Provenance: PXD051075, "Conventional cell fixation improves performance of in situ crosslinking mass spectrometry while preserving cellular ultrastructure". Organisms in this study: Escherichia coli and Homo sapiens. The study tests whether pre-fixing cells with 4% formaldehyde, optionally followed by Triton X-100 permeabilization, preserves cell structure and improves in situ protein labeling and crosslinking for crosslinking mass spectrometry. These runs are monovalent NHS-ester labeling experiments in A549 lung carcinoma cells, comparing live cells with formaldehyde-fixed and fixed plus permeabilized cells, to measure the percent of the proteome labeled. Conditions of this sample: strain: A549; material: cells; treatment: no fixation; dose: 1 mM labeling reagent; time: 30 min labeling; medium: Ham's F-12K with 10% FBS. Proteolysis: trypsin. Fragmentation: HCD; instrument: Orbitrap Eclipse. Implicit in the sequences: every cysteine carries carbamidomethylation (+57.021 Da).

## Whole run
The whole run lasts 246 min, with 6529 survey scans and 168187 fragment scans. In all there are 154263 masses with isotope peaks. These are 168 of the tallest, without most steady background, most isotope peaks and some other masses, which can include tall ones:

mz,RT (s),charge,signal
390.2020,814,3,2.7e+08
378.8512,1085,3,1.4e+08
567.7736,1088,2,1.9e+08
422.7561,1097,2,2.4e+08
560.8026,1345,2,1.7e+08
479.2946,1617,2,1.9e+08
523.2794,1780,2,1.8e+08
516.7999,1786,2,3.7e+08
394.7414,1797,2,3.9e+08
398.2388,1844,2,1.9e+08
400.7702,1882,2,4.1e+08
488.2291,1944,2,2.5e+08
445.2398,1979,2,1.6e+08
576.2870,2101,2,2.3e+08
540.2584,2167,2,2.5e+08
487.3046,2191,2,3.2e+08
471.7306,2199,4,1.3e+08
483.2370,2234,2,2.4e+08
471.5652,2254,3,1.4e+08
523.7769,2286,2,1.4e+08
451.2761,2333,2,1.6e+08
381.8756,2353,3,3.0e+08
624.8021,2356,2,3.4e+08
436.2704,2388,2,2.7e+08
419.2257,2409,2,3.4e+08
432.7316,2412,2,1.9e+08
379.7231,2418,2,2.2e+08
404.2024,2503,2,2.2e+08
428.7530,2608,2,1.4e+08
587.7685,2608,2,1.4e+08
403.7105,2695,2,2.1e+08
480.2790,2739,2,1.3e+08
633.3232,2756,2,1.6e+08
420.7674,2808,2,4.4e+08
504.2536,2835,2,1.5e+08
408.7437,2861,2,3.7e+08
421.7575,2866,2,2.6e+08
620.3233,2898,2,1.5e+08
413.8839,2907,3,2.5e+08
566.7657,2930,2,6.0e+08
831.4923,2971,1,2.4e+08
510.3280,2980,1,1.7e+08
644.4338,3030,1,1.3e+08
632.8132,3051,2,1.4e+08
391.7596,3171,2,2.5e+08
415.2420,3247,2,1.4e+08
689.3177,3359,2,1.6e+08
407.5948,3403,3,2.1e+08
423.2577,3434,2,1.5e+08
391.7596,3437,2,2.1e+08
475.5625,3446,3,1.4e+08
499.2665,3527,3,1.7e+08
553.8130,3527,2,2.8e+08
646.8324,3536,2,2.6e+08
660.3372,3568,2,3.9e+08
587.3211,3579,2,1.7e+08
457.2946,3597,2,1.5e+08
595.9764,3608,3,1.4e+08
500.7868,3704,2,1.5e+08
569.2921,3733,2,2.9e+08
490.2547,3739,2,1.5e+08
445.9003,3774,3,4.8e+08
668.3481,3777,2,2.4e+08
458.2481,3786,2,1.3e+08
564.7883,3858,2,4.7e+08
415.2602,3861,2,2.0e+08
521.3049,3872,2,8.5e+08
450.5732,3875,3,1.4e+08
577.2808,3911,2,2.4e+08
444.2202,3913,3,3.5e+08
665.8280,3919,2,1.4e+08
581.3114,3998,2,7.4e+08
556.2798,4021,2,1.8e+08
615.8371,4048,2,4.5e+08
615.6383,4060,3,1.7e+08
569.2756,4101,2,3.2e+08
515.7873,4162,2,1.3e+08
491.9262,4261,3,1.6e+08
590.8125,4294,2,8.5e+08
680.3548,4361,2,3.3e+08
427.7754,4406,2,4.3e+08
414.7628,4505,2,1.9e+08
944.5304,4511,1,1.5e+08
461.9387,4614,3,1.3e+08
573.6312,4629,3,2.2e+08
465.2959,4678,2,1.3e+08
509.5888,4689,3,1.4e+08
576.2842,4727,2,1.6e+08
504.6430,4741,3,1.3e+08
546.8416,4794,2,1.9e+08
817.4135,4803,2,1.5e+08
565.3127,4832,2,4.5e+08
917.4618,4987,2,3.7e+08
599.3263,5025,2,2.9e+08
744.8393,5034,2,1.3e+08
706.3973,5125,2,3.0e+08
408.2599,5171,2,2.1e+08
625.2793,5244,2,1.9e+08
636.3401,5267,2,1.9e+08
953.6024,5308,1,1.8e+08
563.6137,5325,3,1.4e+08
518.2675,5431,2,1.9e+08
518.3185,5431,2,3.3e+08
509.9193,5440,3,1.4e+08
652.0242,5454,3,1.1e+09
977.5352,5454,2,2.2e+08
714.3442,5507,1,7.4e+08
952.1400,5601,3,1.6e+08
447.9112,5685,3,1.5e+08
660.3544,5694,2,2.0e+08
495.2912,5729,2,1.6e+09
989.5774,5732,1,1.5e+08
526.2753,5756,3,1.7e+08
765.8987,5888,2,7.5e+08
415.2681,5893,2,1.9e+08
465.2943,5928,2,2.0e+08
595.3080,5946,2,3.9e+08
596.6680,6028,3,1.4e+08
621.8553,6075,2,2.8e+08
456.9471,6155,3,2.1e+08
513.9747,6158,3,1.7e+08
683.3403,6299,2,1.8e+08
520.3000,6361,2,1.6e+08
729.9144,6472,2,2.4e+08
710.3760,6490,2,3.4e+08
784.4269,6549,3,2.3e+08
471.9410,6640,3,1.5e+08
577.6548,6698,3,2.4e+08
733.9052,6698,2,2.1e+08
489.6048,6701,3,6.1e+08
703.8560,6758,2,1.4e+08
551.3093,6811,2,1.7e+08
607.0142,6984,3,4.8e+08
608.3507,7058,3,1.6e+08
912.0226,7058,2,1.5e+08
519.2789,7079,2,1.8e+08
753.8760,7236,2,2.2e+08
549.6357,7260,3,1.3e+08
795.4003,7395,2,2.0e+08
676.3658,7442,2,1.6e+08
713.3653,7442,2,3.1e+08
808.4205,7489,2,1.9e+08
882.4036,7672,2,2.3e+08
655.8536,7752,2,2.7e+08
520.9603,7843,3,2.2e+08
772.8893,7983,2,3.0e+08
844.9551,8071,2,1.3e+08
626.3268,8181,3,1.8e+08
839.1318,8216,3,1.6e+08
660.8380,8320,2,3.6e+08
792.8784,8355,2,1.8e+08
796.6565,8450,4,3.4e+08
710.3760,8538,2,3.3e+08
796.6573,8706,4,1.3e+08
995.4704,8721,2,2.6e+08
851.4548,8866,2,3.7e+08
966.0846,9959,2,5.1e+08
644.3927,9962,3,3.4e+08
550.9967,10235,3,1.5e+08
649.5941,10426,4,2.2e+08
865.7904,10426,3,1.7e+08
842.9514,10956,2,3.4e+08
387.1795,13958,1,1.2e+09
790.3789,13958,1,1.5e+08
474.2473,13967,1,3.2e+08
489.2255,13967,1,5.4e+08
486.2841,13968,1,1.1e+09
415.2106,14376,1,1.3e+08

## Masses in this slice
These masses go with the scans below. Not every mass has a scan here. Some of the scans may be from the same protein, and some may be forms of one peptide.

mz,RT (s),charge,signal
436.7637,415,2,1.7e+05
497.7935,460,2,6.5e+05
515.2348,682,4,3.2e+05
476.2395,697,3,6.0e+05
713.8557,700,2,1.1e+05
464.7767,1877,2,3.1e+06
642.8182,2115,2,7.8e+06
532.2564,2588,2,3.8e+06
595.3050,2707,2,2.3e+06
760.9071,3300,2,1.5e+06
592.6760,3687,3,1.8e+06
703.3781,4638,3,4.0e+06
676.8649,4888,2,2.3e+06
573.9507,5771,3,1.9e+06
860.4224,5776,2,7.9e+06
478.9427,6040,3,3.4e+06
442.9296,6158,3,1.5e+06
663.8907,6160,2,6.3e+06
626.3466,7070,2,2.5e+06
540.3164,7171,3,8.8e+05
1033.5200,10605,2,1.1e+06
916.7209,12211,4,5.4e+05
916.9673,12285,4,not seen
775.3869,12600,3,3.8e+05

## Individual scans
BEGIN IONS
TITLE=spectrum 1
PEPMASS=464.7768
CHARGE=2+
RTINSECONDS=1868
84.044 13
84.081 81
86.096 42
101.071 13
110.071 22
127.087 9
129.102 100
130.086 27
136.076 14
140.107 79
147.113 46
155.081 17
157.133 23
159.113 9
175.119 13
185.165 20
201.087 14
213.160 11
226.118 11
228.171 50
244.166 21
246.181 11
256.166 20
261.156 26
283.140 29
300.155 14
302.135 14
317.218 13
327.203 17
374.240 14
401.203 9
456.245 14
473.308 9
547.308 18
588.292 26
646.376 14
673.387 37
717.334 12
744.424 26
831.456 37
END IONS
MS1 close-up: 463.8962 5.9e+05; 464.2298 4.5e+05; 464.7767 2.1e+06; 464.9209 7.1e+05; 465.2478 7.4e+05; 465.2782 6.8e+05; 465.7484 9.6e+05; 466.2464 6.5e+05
What each peak is: 147.113 is y1, 261.156 is y2, 374.240 is y3, 473.308 is y4, 673.387 is y6, 744.424 is y7, 256.166 is b2, 327.203 is b3, 456.245 is b4, 129.102 is y1-H2O, 130.086 is y1-NH3, 157.133 is a1, 228.171 is a2, 300.155 is internal AEV, 84.044 is imm. E-H2O, 84.081 is imm. K-NH3, 86.096 is imm. L/I
Suggested sequence: K[Propionyl]AAEVLNK
Posterior probability: 85%
Alternatives: anything else, probability 15%
Source protein: Heterogeneous nuclear ribonucleoprotein M (HNRNPM, P52272)

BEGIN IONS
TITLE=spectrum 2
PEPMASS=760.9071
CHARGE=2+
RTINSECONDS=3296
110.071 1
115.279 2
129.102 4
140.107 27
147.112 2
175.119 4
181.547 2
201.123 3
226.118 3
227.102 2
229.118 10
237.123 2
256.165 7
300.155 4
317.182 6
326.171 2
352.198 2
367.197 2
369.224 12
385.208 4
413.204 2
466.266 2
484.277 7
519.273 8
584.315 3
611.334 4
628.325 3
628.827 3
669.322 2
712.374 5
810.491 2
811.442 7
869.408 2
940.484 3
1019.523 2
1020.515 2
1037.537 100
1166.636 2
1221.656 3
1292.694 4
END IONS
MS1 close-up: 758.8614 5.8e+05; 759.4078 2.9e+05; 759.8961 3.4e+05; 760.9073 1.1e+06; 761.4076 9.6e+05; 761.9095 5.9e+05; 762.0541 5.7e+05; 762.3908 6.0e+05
What each peak is: 175.119 is y1, 369.224 is y3, 584.315 is y5, 712.374 is y6, 811.442 is y7, 940.484 is y8, 1037.537 is y9, 519.273 is y9++, 1221.656 is y10, 611.334 is y10++, 1292.694 is y11, 229.118 is b2, 300.155 is b3, 484.277 is b4, 352.198 is y3-NH3, 1019.523 is y9-H2O, 1020.515 is y9-NH3, 466.266 is b4-H2O, 201.123 is a2, 226.118 is internal QP, 227.102 is internal PE, 256.165 is internal AK[Propionyl], 326.171 is internal PEV, 367.197 is internal EAK[Propionyl]-H2O, 385.208 is internal EAK[Propionyl], 669.322 is internal PEVQSQ
Suggested sequence: VEAK[Propionyl]PEVQSQPPR
Posterior probability: 90%
Alternatives: -
Source protein: Ras GTPase-activating protein-binding protein 2 (G3BP2, Q9UN86)

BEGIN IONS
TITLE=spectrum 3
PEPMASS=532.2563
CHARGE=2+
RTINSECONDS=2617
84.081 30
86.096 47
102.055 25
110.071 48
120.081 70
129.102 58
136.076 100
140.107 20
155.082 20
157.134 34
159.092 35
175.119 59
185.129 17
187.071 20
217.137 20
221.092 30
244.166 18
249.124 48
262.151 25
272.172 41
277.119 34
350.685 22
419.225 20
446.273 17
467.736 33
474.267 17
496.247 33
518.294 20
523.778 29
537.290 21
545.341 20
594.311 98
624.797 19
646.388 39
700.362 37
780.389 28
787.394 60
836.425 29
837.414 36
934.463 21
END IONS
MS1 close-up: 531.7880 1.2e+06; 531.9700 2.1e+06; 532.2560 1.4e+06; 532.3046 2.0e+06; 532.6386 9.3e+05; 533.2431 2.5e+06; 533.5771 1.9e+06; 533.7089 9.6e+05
What each peak is: 175.119 is y1, 474.267 is y4, 700.362 is y6, 350.685 is y6++, 787.394 is y7, 277.119 is b2, 249.124 is a2, 102.055 is imm. E, 120.081 is imm. F
Suggested sequence: FESPEVAER
Posterior probability: 99%
Alternatives: -
Source protein: Heterogeneous nuclear ribonucleoprotein M (HNRNPM, P52272)
Further peaks fit a co-eluting peptide: YGEAGEGPGWGGAHPR (3+, m/z 533.24): 221.092 is b2, 272.172 is y2, 537.290 is y5, 594.311 is y6, 780.389 is y7, 837.414 is y8, 934.463 is y9

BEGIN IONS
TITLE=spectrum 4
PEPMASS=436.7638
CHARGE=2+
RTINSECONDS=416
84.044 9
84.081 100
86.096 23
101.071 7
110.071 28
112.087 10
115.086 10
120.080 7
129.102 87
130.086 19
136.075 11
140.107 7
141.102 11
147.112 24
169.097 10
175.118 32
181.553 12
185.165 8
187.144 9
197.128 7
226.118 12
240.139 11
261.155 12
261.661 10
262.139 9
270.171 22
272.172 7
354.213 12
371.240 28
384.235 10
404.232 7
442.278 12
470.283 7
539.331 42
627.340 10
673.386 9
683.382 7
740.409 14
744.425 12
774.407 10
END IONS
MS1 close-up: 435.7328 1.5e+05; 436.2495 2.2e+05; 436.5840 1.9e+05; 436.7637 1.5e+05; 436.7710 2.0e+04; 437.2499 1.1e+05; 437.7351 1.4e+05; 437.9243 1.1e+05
Relative to scan 1, this peptide measures about 56.03 Da lighter. Recurring here: scan 1's y1, y2, y6 and y7.
What each peak is: 147.112 is y1, 261.155 is y2, 673.386 is y6, 744.425 is y7, 129.102 is y1-H2O, 130.086 is y1-NH3, 84.044 is imm. E-H2O, 84.081 is imm. K-NH3, 86.096 is imm. L/I
Suggested sequence: KAAEVLNK
Posterior probability: 90%
Alternatives: -
Source protein: Heterogeneous nuclear ribonucleoprotein M (HNRNPM, P52272)
Further peaks fit a co-eluting peptide: RKPNAGGSPAPVR (3+, m/z 436.25): 175.118 is y1, 371.240 is y3, 442.278 is y4, 539.331 is y5, 683.382 is y7, 740.409 is y8

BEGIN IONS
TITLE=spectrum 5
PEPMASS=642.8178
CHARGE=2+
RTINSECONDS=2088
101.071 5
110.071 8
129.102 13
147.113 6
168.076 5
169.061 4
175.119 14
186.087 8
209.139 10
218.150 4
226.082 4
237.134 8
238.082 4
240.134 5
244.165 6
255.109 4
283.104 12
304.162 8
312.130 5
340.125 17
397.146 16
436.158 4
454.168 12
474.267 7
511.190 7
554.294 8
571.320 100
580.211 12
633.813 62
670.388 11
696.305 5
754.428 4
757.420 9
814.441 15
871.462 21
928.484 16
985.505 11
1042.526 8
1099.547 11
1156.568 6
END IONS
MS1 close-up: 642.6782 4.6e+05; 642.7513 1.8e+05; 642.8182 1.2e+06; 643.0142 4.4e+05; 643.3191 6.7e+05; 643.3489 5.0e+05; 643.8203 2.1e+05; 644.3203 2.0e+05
What each peak is: 175.119 is y1, 304.162 is y2, 474.267 is y4, 571.320 is y5, 670.388 is y6, 757.420 is y7, 814.441 is y8, 871.462 is y9, 928.484 is y10, 985.505 is y11, 1042.526 is y12, 1099.547 is y13, 1156.568 is y14, 186.087 is b2, 554.294 is y5-NH3, 168.076 is b2-H2O, 169.061 is b2-NH3, 226.082 is b3-NH3, 283.104 is b4-NH3, 340.125 is b5-NH3, 397.146 is b6-NH3, 454.168 is b7-NH3, 511.190 is b8-NH3, 696.305 is b10-H2O, 101.071 is a1, 633.813 is precursor-H2O++
Suggested sequence: QGGGGGGGSVPGIER
Posterior probability: 99%
Alternatives: -
Source protein: Heterogeneous nuclear ribonucleoprotein M (HNRNPM, P52272)

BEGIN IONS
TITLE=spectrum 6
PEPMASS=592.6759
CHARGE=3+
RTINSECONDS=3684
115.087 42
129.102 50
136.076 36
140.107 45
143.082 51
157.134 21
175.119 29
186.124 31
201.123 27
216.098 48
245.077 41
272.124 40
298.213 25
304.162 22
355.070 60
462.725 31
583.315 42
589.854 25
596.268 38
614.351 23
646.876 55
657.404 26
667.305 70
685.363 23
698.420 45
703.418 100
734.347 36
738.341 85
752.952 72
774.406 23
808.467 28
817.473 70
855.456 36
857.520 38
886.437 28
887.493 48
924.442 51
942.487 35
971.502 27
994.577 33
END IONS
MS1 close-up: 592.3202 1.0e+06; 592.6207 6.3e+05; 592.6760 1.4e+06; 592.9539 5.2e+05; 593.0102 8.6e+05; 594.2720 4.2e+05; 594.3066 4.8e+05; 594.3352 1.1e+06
What each peak is: 657.404 is y6, 857.520 is y8, 994.577 is y9, 589.854 is y10++, 646.876 is y11++, 703.418 is y12++, 752.952 is y13++, 817.473 is y14++, 143.082 is b2, 272.124 is b3, 129.102 is y1-H2O, 808.467 is y14-H2O++, 115.087 is a2
Suggested sequence: AAEVLNK[Propionyl]HSLSGRPLK
Posterior probability: 90%
Alternatives: -
Source protein: Heterogeneous nuclear ribonucleoprotein M (HNRNPM, P52272)

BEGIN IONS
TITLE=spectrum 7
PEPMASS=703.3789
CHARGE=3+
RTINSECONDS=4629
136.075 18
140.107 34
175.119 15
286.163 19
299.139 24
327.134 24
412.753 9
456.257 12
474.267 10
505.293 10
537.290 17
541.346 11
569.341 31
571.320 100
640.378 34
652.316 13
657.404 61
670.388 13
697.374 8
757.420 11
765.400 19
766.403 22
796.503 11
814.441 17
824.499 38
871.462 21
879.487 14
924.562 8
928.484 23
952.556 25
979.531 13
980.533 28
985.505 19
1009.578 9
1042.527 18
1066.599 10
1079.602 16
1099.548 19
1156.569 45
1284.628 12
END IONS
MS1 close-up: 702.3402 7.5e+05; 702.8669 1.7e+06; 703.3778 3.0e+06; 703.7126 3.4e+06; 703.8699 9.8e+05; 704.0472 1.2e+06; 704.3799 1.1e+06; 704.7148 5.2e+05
Compared with scan 5, the neutral mass is about 823.49 Da heavier. Shared peaks include that scan's y7, y8, y9, y10, y11, y12, y13 and y14. Moved by the same mass: scan 5's b2 to 1009.578 (b9 here).
What each peak is: 175.119 is y1, 474.267 is y4, 571.320 is y5, 286.163 is y5++, 670.388 is y6, 757.420 is y7, 814.441 is y8, 871.462 is y9, 928.484 is y10, 985.505 is y11, 1042.527 is y12, 1099.548 is y13, 1156.569 is y14, 1284.628 is y15, 456.257 is b4, 569.341 is b5, 640.378 is b6, 824.499 is b7, 412.753 is b7++, 952.556 is b8, 1009.578 is b9, 505.293 is b9++, 1066.599 is b10, 541.346 is a5, 796.503 is a7, 924.562 is a8, 697.374 is precursor-H2O+++
Suggested sequence: RGEIIAK[Propionyl]QGGGGGGGSVPGIER
Posterior probability: 90%
Alternatives: -
Source protein: Heterogeneous nuclear ribonucleoprotein M (HNRNPM, P52272)

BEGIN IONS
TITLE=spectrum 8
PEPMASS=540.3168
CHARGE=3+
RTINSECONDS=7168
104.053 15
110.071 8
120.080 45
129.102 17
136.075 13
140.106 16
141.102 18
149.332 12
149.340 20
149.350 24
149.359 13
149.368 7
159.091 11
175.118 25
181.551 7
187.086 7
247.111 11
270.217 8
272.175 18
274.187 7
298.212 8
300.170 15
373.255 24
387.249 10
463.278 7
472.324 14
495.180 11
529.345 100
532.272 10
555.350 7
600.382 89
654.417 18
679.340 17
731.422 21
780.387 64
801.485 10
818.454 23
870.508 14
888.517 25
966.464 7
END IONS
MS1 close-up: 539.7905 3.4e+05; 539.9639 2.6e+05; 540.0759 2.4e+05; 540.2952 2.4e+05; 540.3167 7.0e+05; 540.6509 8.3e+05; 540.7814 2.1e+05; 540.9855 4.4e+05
What each peak is: 175.118 is y1, 274.187 is y2, 373.255 is y3, 472.324 is y4, 529.345 is y5, 600.382 is y6, 731.422 is y7, 818.454 is y8, 298.212 is b2, 555.350 is b4, 654.417 is b5, 801.485 is b6, 888.517 is b7, 870.508 is b7-H2O, 270.217 is a2, 104.053 is imm. M, 120.080 is imm. F
Suggested sequence: K[Propionyl]LKEVFSMAGVVVR
Posterior probability: 50%
Alternatives: KLK[Propionyl]EVFSMAGVVVR, probability 40%
The doubt is over which residue is modified.
Source protein: Heterogeneous nuclear ribonucleoprotein M (HNRNPM, P52272)

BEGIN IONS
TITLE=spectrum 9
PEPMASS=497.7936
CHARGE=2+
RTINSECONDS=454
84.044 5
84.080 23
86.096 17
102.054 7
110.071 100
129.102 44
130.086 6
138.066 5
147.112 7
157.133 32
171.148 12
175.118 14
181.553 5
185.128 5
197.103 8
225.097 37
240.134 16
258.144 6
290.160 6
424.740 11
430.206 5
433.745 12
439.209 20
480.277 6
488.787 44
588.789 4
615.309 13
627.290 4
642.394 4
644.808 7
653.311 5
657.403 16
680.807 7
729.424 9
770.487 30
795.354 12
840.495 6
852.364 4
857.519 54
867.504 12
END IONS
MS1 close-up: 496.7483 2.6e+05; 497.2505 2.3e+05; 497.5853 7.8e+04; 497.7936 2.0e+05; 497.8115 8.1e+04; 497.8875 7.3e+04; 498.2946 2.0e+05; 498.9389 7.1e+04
What each peak is: 147.112 is y1, 657.403 is y6, 770.487 is y7, 857.519 is y8, 225.097 is b2, 424.740 is b8++, 129.102 is y1-H2O, 130.086 is y1-NH3, 840.495 is y8-NH3, 197.103 is a2, 488.787 is precursor-H2O++, 240.134 is internal LSG-H2O, 258.144 is internal LSG, 84.080 is imm. K-NH3, 86.096 is imm. L/I, 110.071 is imm. H
Suggested sequence: HSLSGRPLK
Posterior probability: 99%
Alternatives: -
Source protein: Heterogeneous nuclear ribonucleoprotein M (HNRNPM, P52272)

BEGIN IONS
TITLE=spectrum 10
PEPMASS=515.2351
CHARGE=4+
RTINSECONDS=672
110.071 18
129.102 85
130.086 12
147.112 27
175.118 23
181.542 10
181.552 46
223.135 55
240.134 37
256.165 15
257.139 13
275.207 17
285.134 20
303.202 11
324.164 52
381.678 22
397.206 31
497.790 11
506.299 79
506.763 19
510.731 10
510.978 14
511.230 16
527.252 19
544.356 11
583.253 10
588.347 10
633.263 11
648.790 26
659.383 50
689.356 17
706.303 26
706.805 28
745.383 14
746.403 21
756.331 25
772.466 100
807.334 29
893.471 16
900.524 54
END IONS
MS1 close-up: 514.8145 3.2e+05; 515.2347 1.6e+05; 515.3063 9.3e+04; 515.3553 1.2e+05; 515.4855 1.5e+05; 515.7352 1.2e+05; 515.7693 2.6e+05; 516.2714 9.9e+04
What each peak is: 175.118 is y1, 223.135 is y3++, 324.164 is y5++, 381.678 is y6++, 633.263 is y10++, 583.253 is y15+++, 397.206 is b8++, 527.252 is b10++, 648.790 is b12++, 706.303 is b13++, 807.334 is b15++, 510.731 is precursor-H2O++++, 510.978 is precursor-NH3++++, 511.230 is precursor-NH3++++ iso1, 706.805 is b13++ iso1
Suggested sequence: GPRPGRGDMEQN[Deamidated]DSDNRR
Posterior probability: 85%
Alternatives: anything else, probability 15%
Source protein: Ras GTPase-activating protein-binding protein 2 (G3BP2, Q9UN86)

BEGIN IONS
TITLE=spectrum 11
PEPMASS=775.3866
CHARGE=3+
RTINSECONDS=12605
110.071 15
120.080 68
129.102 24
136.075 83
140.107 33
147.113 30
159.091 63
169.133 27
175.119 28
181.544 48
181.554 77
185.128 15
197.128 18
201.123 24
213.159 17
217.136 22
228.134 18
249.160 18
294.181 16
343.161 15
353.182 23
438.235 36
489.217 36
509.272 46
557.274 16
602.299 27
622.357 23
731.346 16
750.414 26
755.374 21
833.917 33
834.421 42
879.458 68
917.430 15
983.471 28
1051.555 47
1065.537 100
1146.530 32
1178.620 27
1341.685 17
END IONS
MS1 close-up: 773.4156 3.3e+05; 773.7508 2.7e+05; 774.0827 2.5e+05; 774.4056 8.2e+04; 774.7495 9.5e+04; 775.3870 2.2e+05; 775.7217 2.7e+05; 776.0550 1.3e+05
What each peak is: 147.113 is y1, 294.181 is y2, 438.235 is y4, 509.272 is y5, 622.357 is y6, 750.414 is y7, 879.458 is y8, 1065.537 is y9, 1178.620 is y10, 1341.685 is y11, 833.917 is y14++, 755.374 is b7, 983.471 is b9, 1146.530 is b10, 129.102 is y1-H2O, 834.421 is b8-H2O, 217.136 is a2, 185.128 is internal LA, 228.134 is internal QV, 343.161 is internal DQV, 489.217 is internal PPMY, 557.274 is internal IWEQ, 602.299 is internal PPMYI, 120.080 is imm. F, 136.075 is imm. Y, 159.091 is imm. W
Suggested sequence: LMDQVAPPMYIWEQLASGFK
Posterior probability: 99%
Alternatives: -
Source protein: Isoform 3 of CLIP-associating protein 2 (CLASP2, O75122-3)

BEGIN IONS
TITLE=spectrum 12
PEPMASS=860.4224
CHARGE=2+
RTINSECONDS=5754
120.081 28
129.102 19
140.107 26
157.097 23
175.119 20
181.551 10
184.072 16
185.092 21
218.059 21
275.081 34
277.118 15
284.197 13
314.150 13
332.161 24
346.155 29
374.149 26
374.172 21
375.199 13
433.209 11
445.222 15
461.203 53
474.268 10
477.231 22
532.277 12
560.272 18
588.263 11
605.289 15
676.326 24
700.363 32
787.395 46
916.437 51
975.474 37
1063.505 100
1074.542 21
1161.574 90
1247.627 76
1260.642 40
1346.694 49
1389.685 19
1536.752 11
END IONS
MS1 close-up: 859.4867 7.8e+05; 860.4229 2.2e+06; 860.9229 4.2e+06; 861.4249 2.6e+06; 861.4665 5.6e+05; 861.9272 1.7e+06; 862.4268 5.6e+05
Compared with scan 3, the neutral mass is about 656.33 Da heavier. Shared peaks include that scan's y1, y4, y6 and y7.
What each peak is: 175.119 is y1, 375.199 is y3, 474.268 is y4, 700.363 is y6, 787.395 is y7, 916.437 is y8, 1063.505 is y9, 1247.627 is y10, 1346.694 is y11, 218.059 is b2, 275.081 is b3, 374.149 is b4, 346.155 is a4, 129.102 is internal GV-CO, 157.097 is internal GV, 185.092 is internal SP, 277.118 is internal FE, 284.197 is internal VK[Propionyl], 461.203 is internal FESP, 120.081 is imm. F
Suggested sequence: GCGVVK[Propionyl]FESPEVAER
Posterior probability: 90%
Alternatives: -
Source protein: Heterogeneous nuclear ribonucleoprotein M (HNRNPM, P52272)

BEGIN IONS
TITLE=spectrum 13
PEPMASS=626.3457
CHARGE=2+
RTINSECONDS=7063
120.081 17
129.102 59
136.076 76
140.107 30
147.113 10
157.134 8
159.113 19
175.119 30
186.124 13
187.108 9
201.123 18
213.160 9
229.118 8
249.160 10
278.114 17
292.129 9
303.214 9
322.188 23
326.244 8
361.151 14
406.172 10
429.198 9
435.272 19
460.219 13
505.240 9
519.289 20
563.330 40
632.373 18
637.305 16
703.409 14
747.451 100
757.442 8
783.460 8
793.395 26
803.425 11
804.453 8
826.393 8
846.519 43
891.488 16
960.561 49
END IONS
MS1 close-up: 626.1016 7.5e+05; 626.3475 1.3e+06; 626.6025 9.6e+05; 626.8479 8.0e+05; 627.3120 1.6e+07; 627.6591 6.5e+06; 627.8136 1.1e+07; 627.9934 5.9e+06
What each peak is: 175.119 is y1, 322.188 is y2, 435.272 is y3, 563.330 is y4, 747.451 is y5, 846.519 is y6, 960.561 is y7, 292.129 is b3, 406.172 is b4, 505.240 is b5, 278.114 is internal YN, 120.081 is imm. F, 136.076 is imm. Y
Suggested sequence: AGYNVK[Propionyl]QLFR
Posterior probability: 90%
Alternatives: -
Source protein: Ras-related protein Rab-6A (RAB6A, P20340) (or a close relative)

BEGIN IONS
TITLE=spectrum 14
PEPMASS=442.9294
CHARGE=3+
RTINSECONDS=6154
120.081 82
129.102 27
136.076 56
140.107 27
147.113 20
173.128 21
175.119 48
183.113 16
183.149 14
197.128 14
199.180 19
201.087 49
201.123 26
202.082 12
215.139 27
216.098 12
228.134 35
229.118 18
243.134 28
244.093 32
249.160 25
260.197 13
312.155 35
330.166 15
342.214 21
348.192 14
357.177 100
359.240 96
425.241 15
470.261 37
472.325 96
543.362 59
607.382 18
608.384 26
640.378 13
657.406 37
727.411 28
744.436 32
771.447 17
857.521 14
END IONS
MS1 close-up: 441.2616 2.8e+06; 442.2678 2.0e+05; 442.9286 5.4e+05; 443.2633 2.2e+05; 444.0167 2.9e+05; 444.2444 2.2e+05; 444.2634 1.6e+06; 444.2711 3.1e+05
What each peak is: 175.119 is y1, 359.240 is y2, 472.325 is y3, 543.362 is y4, 657.406 is y5, 744.436 is y6, 857.521 is y7, 228.134 is b2, 357.177 is b3, 470.261 is b4, 342.214 is y2-NH3, 640.378 is y5-NH3, 727.411 is y6-NH3, 173.128 is internal LS-CO, 183.113 is internal LS-H2O, 201.123 is internal LS, 202.082 is internal SN, 215.139 is internal EI-CO, 216.098 is internal NE-CO, 243.134 is internal EI, 244.093 is internal NE
Suggested sequence: INEILSNALK[Propionyl]R
Posterior probability: 90%
Alternatives: -
Source protein: Heterogeneous nuclear ribonucleoprotein M (HNRNPM, P52272)

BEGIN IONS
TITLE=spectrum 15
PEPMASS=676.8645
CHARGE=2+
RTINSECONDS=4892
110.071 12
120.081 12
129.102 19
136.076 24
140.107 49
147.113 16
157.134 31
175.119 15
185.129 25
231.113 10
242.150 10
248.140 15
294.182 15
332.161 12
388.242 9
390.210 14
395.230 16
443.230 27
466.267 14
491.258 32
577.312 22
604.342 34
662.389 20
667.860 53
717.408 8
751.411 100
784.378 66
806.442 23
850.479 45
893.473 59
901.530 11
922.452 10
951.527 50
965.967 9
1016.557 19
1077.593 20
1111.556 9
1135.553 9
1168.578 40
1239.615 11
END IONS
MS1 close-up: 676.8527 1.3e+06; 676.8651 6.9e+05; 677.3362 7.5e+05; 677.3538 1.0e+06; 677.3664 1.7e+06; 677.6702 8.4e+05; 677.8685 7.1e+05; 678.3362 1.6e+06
What each peak is: 147.113 is y1, 294.182 is y2, 395.230 is y3, 466.267 is y4, 662.389 is y6, 806.442 is y8, 893.473 is y9, 1077.593 is y10, 129.102 is y1-H2O, 443.230 is b3-NH3, 248.140 is a2, 667.860 is precursor-H2O++, 120.081 is imm. F
Suggested sequence: QFK[Propionyl]SGSPVATFK
Posterior probability: 90%
Alternatives: -
Source protein: Glutamate-rich WD repeat-containing protein 1 (GRWD1, Q9BQ67)

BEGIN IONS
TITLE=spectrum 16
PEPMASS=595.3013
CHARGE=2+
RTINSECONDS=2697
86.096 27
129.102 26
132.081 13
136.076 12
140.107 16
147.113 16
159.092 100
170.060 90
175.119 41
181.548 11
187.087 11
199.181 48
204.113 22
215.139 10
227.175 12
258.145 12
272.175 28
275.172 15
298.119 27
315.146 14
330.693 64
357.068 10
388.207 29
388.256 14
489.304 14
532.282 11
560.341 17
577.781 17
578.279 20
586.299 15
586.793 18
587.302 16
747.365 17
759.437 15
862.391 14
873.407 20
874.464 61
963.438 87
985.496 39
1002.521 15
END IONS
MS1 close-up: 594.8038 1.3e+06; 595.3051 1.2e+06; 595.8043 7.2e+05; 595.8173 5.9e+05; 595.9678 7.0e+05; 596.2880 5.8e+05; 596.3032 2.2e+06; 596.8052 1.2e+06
What each peak is: 147.113 is y1, 275.172 is y2, 388.256 is y3, 489.304 is y4, 560.341 is y5, 759.437 is y7, 874.464 is y8, 1002.521 is y9, 315.146 is b2, 129.102 is y1-H2O, 258.145 is y2-NH3, 985.496 is y9-NH3, 298.119 is b2-NH3, 86.096 is imm. L/I, 159.092 is imm. W
Suggested sequence: WQDAQATLQK selected as M+1
Posterior probability: 90%
Alternatives: -
Source protein: Sorting nexin-1 (SNX1, Q13596)

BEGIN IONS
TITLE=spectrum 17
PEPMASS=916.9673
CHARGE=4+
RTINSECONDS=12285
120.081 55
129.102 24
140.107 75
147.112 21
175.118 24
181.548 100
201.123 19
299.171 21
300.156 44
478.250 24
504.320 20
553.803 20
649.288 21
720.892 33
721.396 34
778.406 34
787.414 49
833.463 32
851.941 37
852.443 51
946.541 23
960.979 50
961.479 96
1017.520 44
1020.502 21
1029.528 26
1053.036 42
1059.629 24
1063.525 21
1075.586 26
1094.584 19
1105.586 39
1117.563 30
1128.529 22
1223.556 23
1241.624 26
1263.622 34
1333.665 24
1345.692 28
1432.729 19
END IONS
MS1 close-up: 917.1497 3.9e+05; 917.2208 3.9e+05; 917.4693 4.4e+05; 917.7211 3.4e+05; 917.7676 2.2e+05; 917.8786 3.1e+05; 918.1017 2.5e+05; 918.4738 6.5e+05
What each peak is: 147.112 is y1, 1029.528 is y8, 720.892 is y12++, 778.406 is y13++, 851.941 is y14++, 960.979 is y16++, 1017.520 is y17++, 1053.036 is y18++, 1020.502 is b10, 1333.665 is b13, 1432.729 is b14, 129.102 is y1-H2O, 299.171 is internal AVQ, 300.156 is internal EAV, 120.081 is imm. F, 721.396 is y12++ iso1, 852.443 is y14++ iso1, 961.479 is y16++ iso1
Suggested sequence: GIGTVTFEQSIEAVQAISMFN[Deamidated]GQLLFDRPMHVK
Posterior probability: 90%
Alternatives: -
Source protein: Heterogeneous nuclear ribonucleoprotein M (HNRNPM, P52272)

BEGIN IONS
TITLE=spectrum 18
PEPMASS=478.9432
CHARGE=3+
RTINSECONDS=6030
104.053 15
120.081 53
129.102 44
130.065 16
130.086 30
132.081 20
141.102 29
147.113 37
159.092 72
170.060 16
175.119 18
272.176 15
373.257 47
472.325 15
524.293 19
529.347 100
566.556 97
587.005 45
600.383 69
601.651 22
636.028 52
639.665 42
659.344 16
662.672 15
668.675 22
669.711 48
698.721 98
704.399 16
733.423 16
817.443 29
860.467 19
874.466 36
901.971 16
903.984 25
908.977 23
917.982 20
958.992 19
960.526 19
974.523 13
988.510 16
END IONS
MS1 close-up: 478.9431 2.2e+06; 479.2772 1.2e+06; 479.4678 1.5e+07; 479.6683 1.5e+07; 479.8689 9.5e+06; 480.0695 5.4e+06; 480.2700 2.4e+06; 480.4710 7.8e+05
What each peak is: 175.119 is y1, 373.257 is y3, 472.325 is y4, 529.347 is y5, 600.383 is y6, 704.399 is b6, 524.293 is y10-NH3++, 104.053 is imm. M, 120.081 is imm. F
Suggested sequence: LKEVFSMAGVVVR
Posterior probability: 99%
Alternatives: -
Source protein: Heterogeneous nuclear ribonucleoprotein M (HNRNPM, P52272)

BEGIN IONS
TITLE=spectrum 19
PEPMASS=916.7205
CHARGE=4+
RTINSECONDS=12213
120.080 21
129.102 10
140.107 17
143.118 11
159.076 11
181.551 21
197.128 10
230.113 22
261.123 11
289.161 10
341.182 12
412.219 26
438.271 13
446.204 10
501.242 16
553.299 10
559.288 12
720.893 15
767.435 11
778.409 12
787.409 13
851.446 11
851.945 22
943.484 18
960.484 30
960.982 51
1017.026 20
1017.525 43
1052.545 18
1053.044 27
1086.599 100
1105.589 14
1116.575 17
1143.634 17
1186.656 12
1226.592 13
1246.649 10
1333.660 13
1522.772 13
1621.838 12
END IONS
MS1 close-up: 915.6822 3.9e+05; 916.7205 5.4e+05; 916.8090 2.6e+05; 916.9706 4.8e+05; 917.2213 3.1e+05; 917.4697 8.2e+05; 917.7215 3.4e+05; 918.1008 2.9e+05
Compared with scan 17, this peptide measures about 0.99 Da lighter. Recurring here: scan 17's b13 and y12++. Shifted by that mass, divided by the ion's charge: that scan's y14++ to 851.446, y16++ to 960.484, y17++ to 1017.026, y18++ to 1052.545.
What each peak is: 767.435 is y6, 720.893 is y12++, 851.446 is y14++, 960.484 is y16++, 1017.026 is y17++, 1052.545 is y18++, 1116.575 is y19++, 1333.660 is b13, 129.102 is y1-H2O, 143.118 is a2, 120.080 is imm. F, 851.945 is y14++ iso1, 960.982 is y16++ iso1, 1017.525 is y17++ iso1, 1053.044 is y18++ iso1
Suggested sequence: GIGTVTFEQSIEAVQAISMFNGQLLFDRPMHVK
Posterior probability: 90%
Alternatives: -
Source protein: Heterogeneous nuclear ribonucleoprotein M (HNRNPM, P52272)

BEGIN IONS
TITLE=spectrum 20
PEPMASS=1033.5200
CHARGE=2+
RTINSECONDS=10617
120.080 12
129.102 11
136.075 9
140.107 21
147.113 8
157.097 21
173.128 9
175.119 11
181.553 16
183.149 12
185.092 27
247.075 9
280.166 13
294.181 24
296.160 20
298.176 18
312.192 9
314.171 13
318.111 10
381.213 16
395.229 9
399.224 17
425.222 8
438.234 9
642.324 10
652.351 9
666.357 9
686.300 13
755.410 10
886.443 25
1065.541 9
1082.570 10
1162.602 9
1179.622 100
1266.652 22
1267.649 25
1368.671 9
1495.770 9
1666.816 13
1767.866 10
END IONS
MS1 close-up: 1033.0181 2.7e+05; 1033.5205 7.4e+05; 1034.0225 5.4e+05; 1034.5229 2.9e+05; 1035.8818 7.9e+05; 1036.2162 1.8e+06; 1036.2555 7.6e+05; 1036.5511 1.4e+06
What each peak is: 147.113 is y1, 1368.671 is y12, 314.171 is b2, 129.102 is y1-H2O, 296.160 is b2-H2O, 395.229 is b3-H2O, 136.075 is imm. Y
Suggested sequence: EK[Propionyl]VGEVTYVELLMDAEGK
Posterior probability: 35%
Alternatives: anything else, probability 65%
Source protein: Heterogeneous nuclear ribonucleoprotein M (HNRNPM, P52272), if the peptide is right

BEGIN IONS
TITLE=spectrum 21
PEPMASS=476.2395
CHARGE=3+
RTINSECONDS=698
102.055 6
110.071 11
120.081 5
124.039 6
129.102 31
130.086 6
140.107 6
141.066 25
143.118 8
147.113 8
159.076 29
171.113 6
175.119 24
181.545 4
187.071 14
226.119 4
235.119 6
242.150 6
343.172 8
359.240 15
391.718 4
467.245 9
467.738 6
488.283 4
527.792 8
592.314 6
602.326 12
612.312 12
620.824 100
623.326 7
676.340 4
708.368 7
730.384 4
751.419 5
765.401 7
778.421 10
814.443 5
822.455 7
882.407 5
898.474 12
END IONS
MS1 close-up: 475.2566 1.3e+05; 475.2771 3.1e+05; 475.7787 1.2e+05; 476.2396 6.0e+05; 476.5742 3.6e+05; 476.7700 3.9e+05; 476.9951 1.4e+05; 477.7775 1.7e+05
What each peak is: 175.119 is y1, 359.240 is y2, 488.283 is y3, 602.326 is y4, 730.384 is y5, 898.474 is y7, 527.792 is y8++, 592.314 is y9++, 620.824 is y10++, 187.071 is b2, 612.312 is y10-NH3++, 676.340 is y11-H2O++, 159.076 is a2, 343.172 is internal GER, 102.055 is imm. E
Suggested sequence: GEGERPAQNEK[Propionyl]R
Posterior probability: 90%
Alternatives: -
Source protein: Heterogeneous nuclear ribonucleoprotein M (HNRNPM, P52272)

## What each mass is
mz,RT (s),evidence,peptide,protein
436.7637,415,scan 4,KAAEVLNK,HNRNPM
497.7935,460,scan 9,HSLSGRPLK,HNRNPM
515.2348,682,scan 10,GPRPGRGDMEQN[Deamidated]DSDNRR,G3BP2
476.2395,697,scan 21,GEGERPAQNEK[Propionyl]R,HNRNPM
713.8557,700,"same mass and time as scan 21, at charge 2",GEGERPAQNEK[Propionyl]R,HNRNPM
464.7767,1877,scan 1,K[Propionyl]AAEVLNK,HNRNPM
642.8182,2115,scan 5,QGGGGGGGSVPGIER,HNRNPM
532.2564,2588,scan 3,FESPEVAER,HNRNPM
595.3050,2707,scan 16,WQDAQATLQK selected as M+1,SNX1
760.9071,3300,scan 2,VEAK[Propionyl]PEVQSQPPR,G3BP2
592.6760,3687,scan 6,AAEVLNK[Propionyl]HSLSGRPLK,HNRNPM
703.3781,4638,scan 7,RGEIIAK[Propionyl]QGGGGGGGSVPGIER,HNRNPM
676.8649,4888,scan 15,QFK[Propionyl]SGSPVATFK,GRWD1
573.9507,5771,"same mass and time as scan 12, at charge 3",GCGVVK[Propionyl]FESPEVAER,HNRNPM
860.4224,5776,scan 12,GCGVVK[Propionyl]FESPEVAER,HNRNPM
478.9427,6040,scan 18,LKEVFSMAGVVVR,HNRNPM
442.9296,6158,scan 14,INEILSNALK[Propionyl]R,HNRNPM
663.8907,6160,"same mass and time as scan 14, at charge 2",INEILSNALK[Propionyl]R,HNRNPM
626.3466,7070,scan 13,AGYNVK[Propionyl]QLFR,RAB6A (or a close relative)
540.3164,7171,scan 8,K[Propionyl]LKEVFSMAGVVVR (site uncertain),HNRNPM
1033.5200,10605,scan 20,EK[Propionyl]VGEVTYVELLMDAEGK (only a guess),"HNRNPM, if the peptide is right"
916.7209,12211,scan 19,GIGTVTFEQSIEAVQAISMFNGQLLFDRPMHVK,HNRNPM
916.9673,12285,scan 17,GIGTVTFEQSIEAVQAISMFN[Deamidated]GQLLFDRPMHVK,HNRNPM
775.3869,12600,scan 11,LMDQVAPPMYIWEQLASGFK,CLASP2

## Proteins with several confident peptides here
- Scans 1, 3, 4, 5, 6, 7, 8, 9, 12, 14, 17, 18, 19 and 21: 12 peptides of Heterogeneous nuclear ribonucleoprotein M (HNRNPM, P52272). These scans cover residues 38-49, 127-143, 219-232, 245-277, 372-403 and 693-707 of its 730 residues. Scan 20 may belong here too.
- Scans 2 and 10: 2 peptides of Ras GTPase-activating protein-binding protein 2 (G3BP2, Q9UN86). These scans cover residues 278-290 and 306-323 of its 482 residues.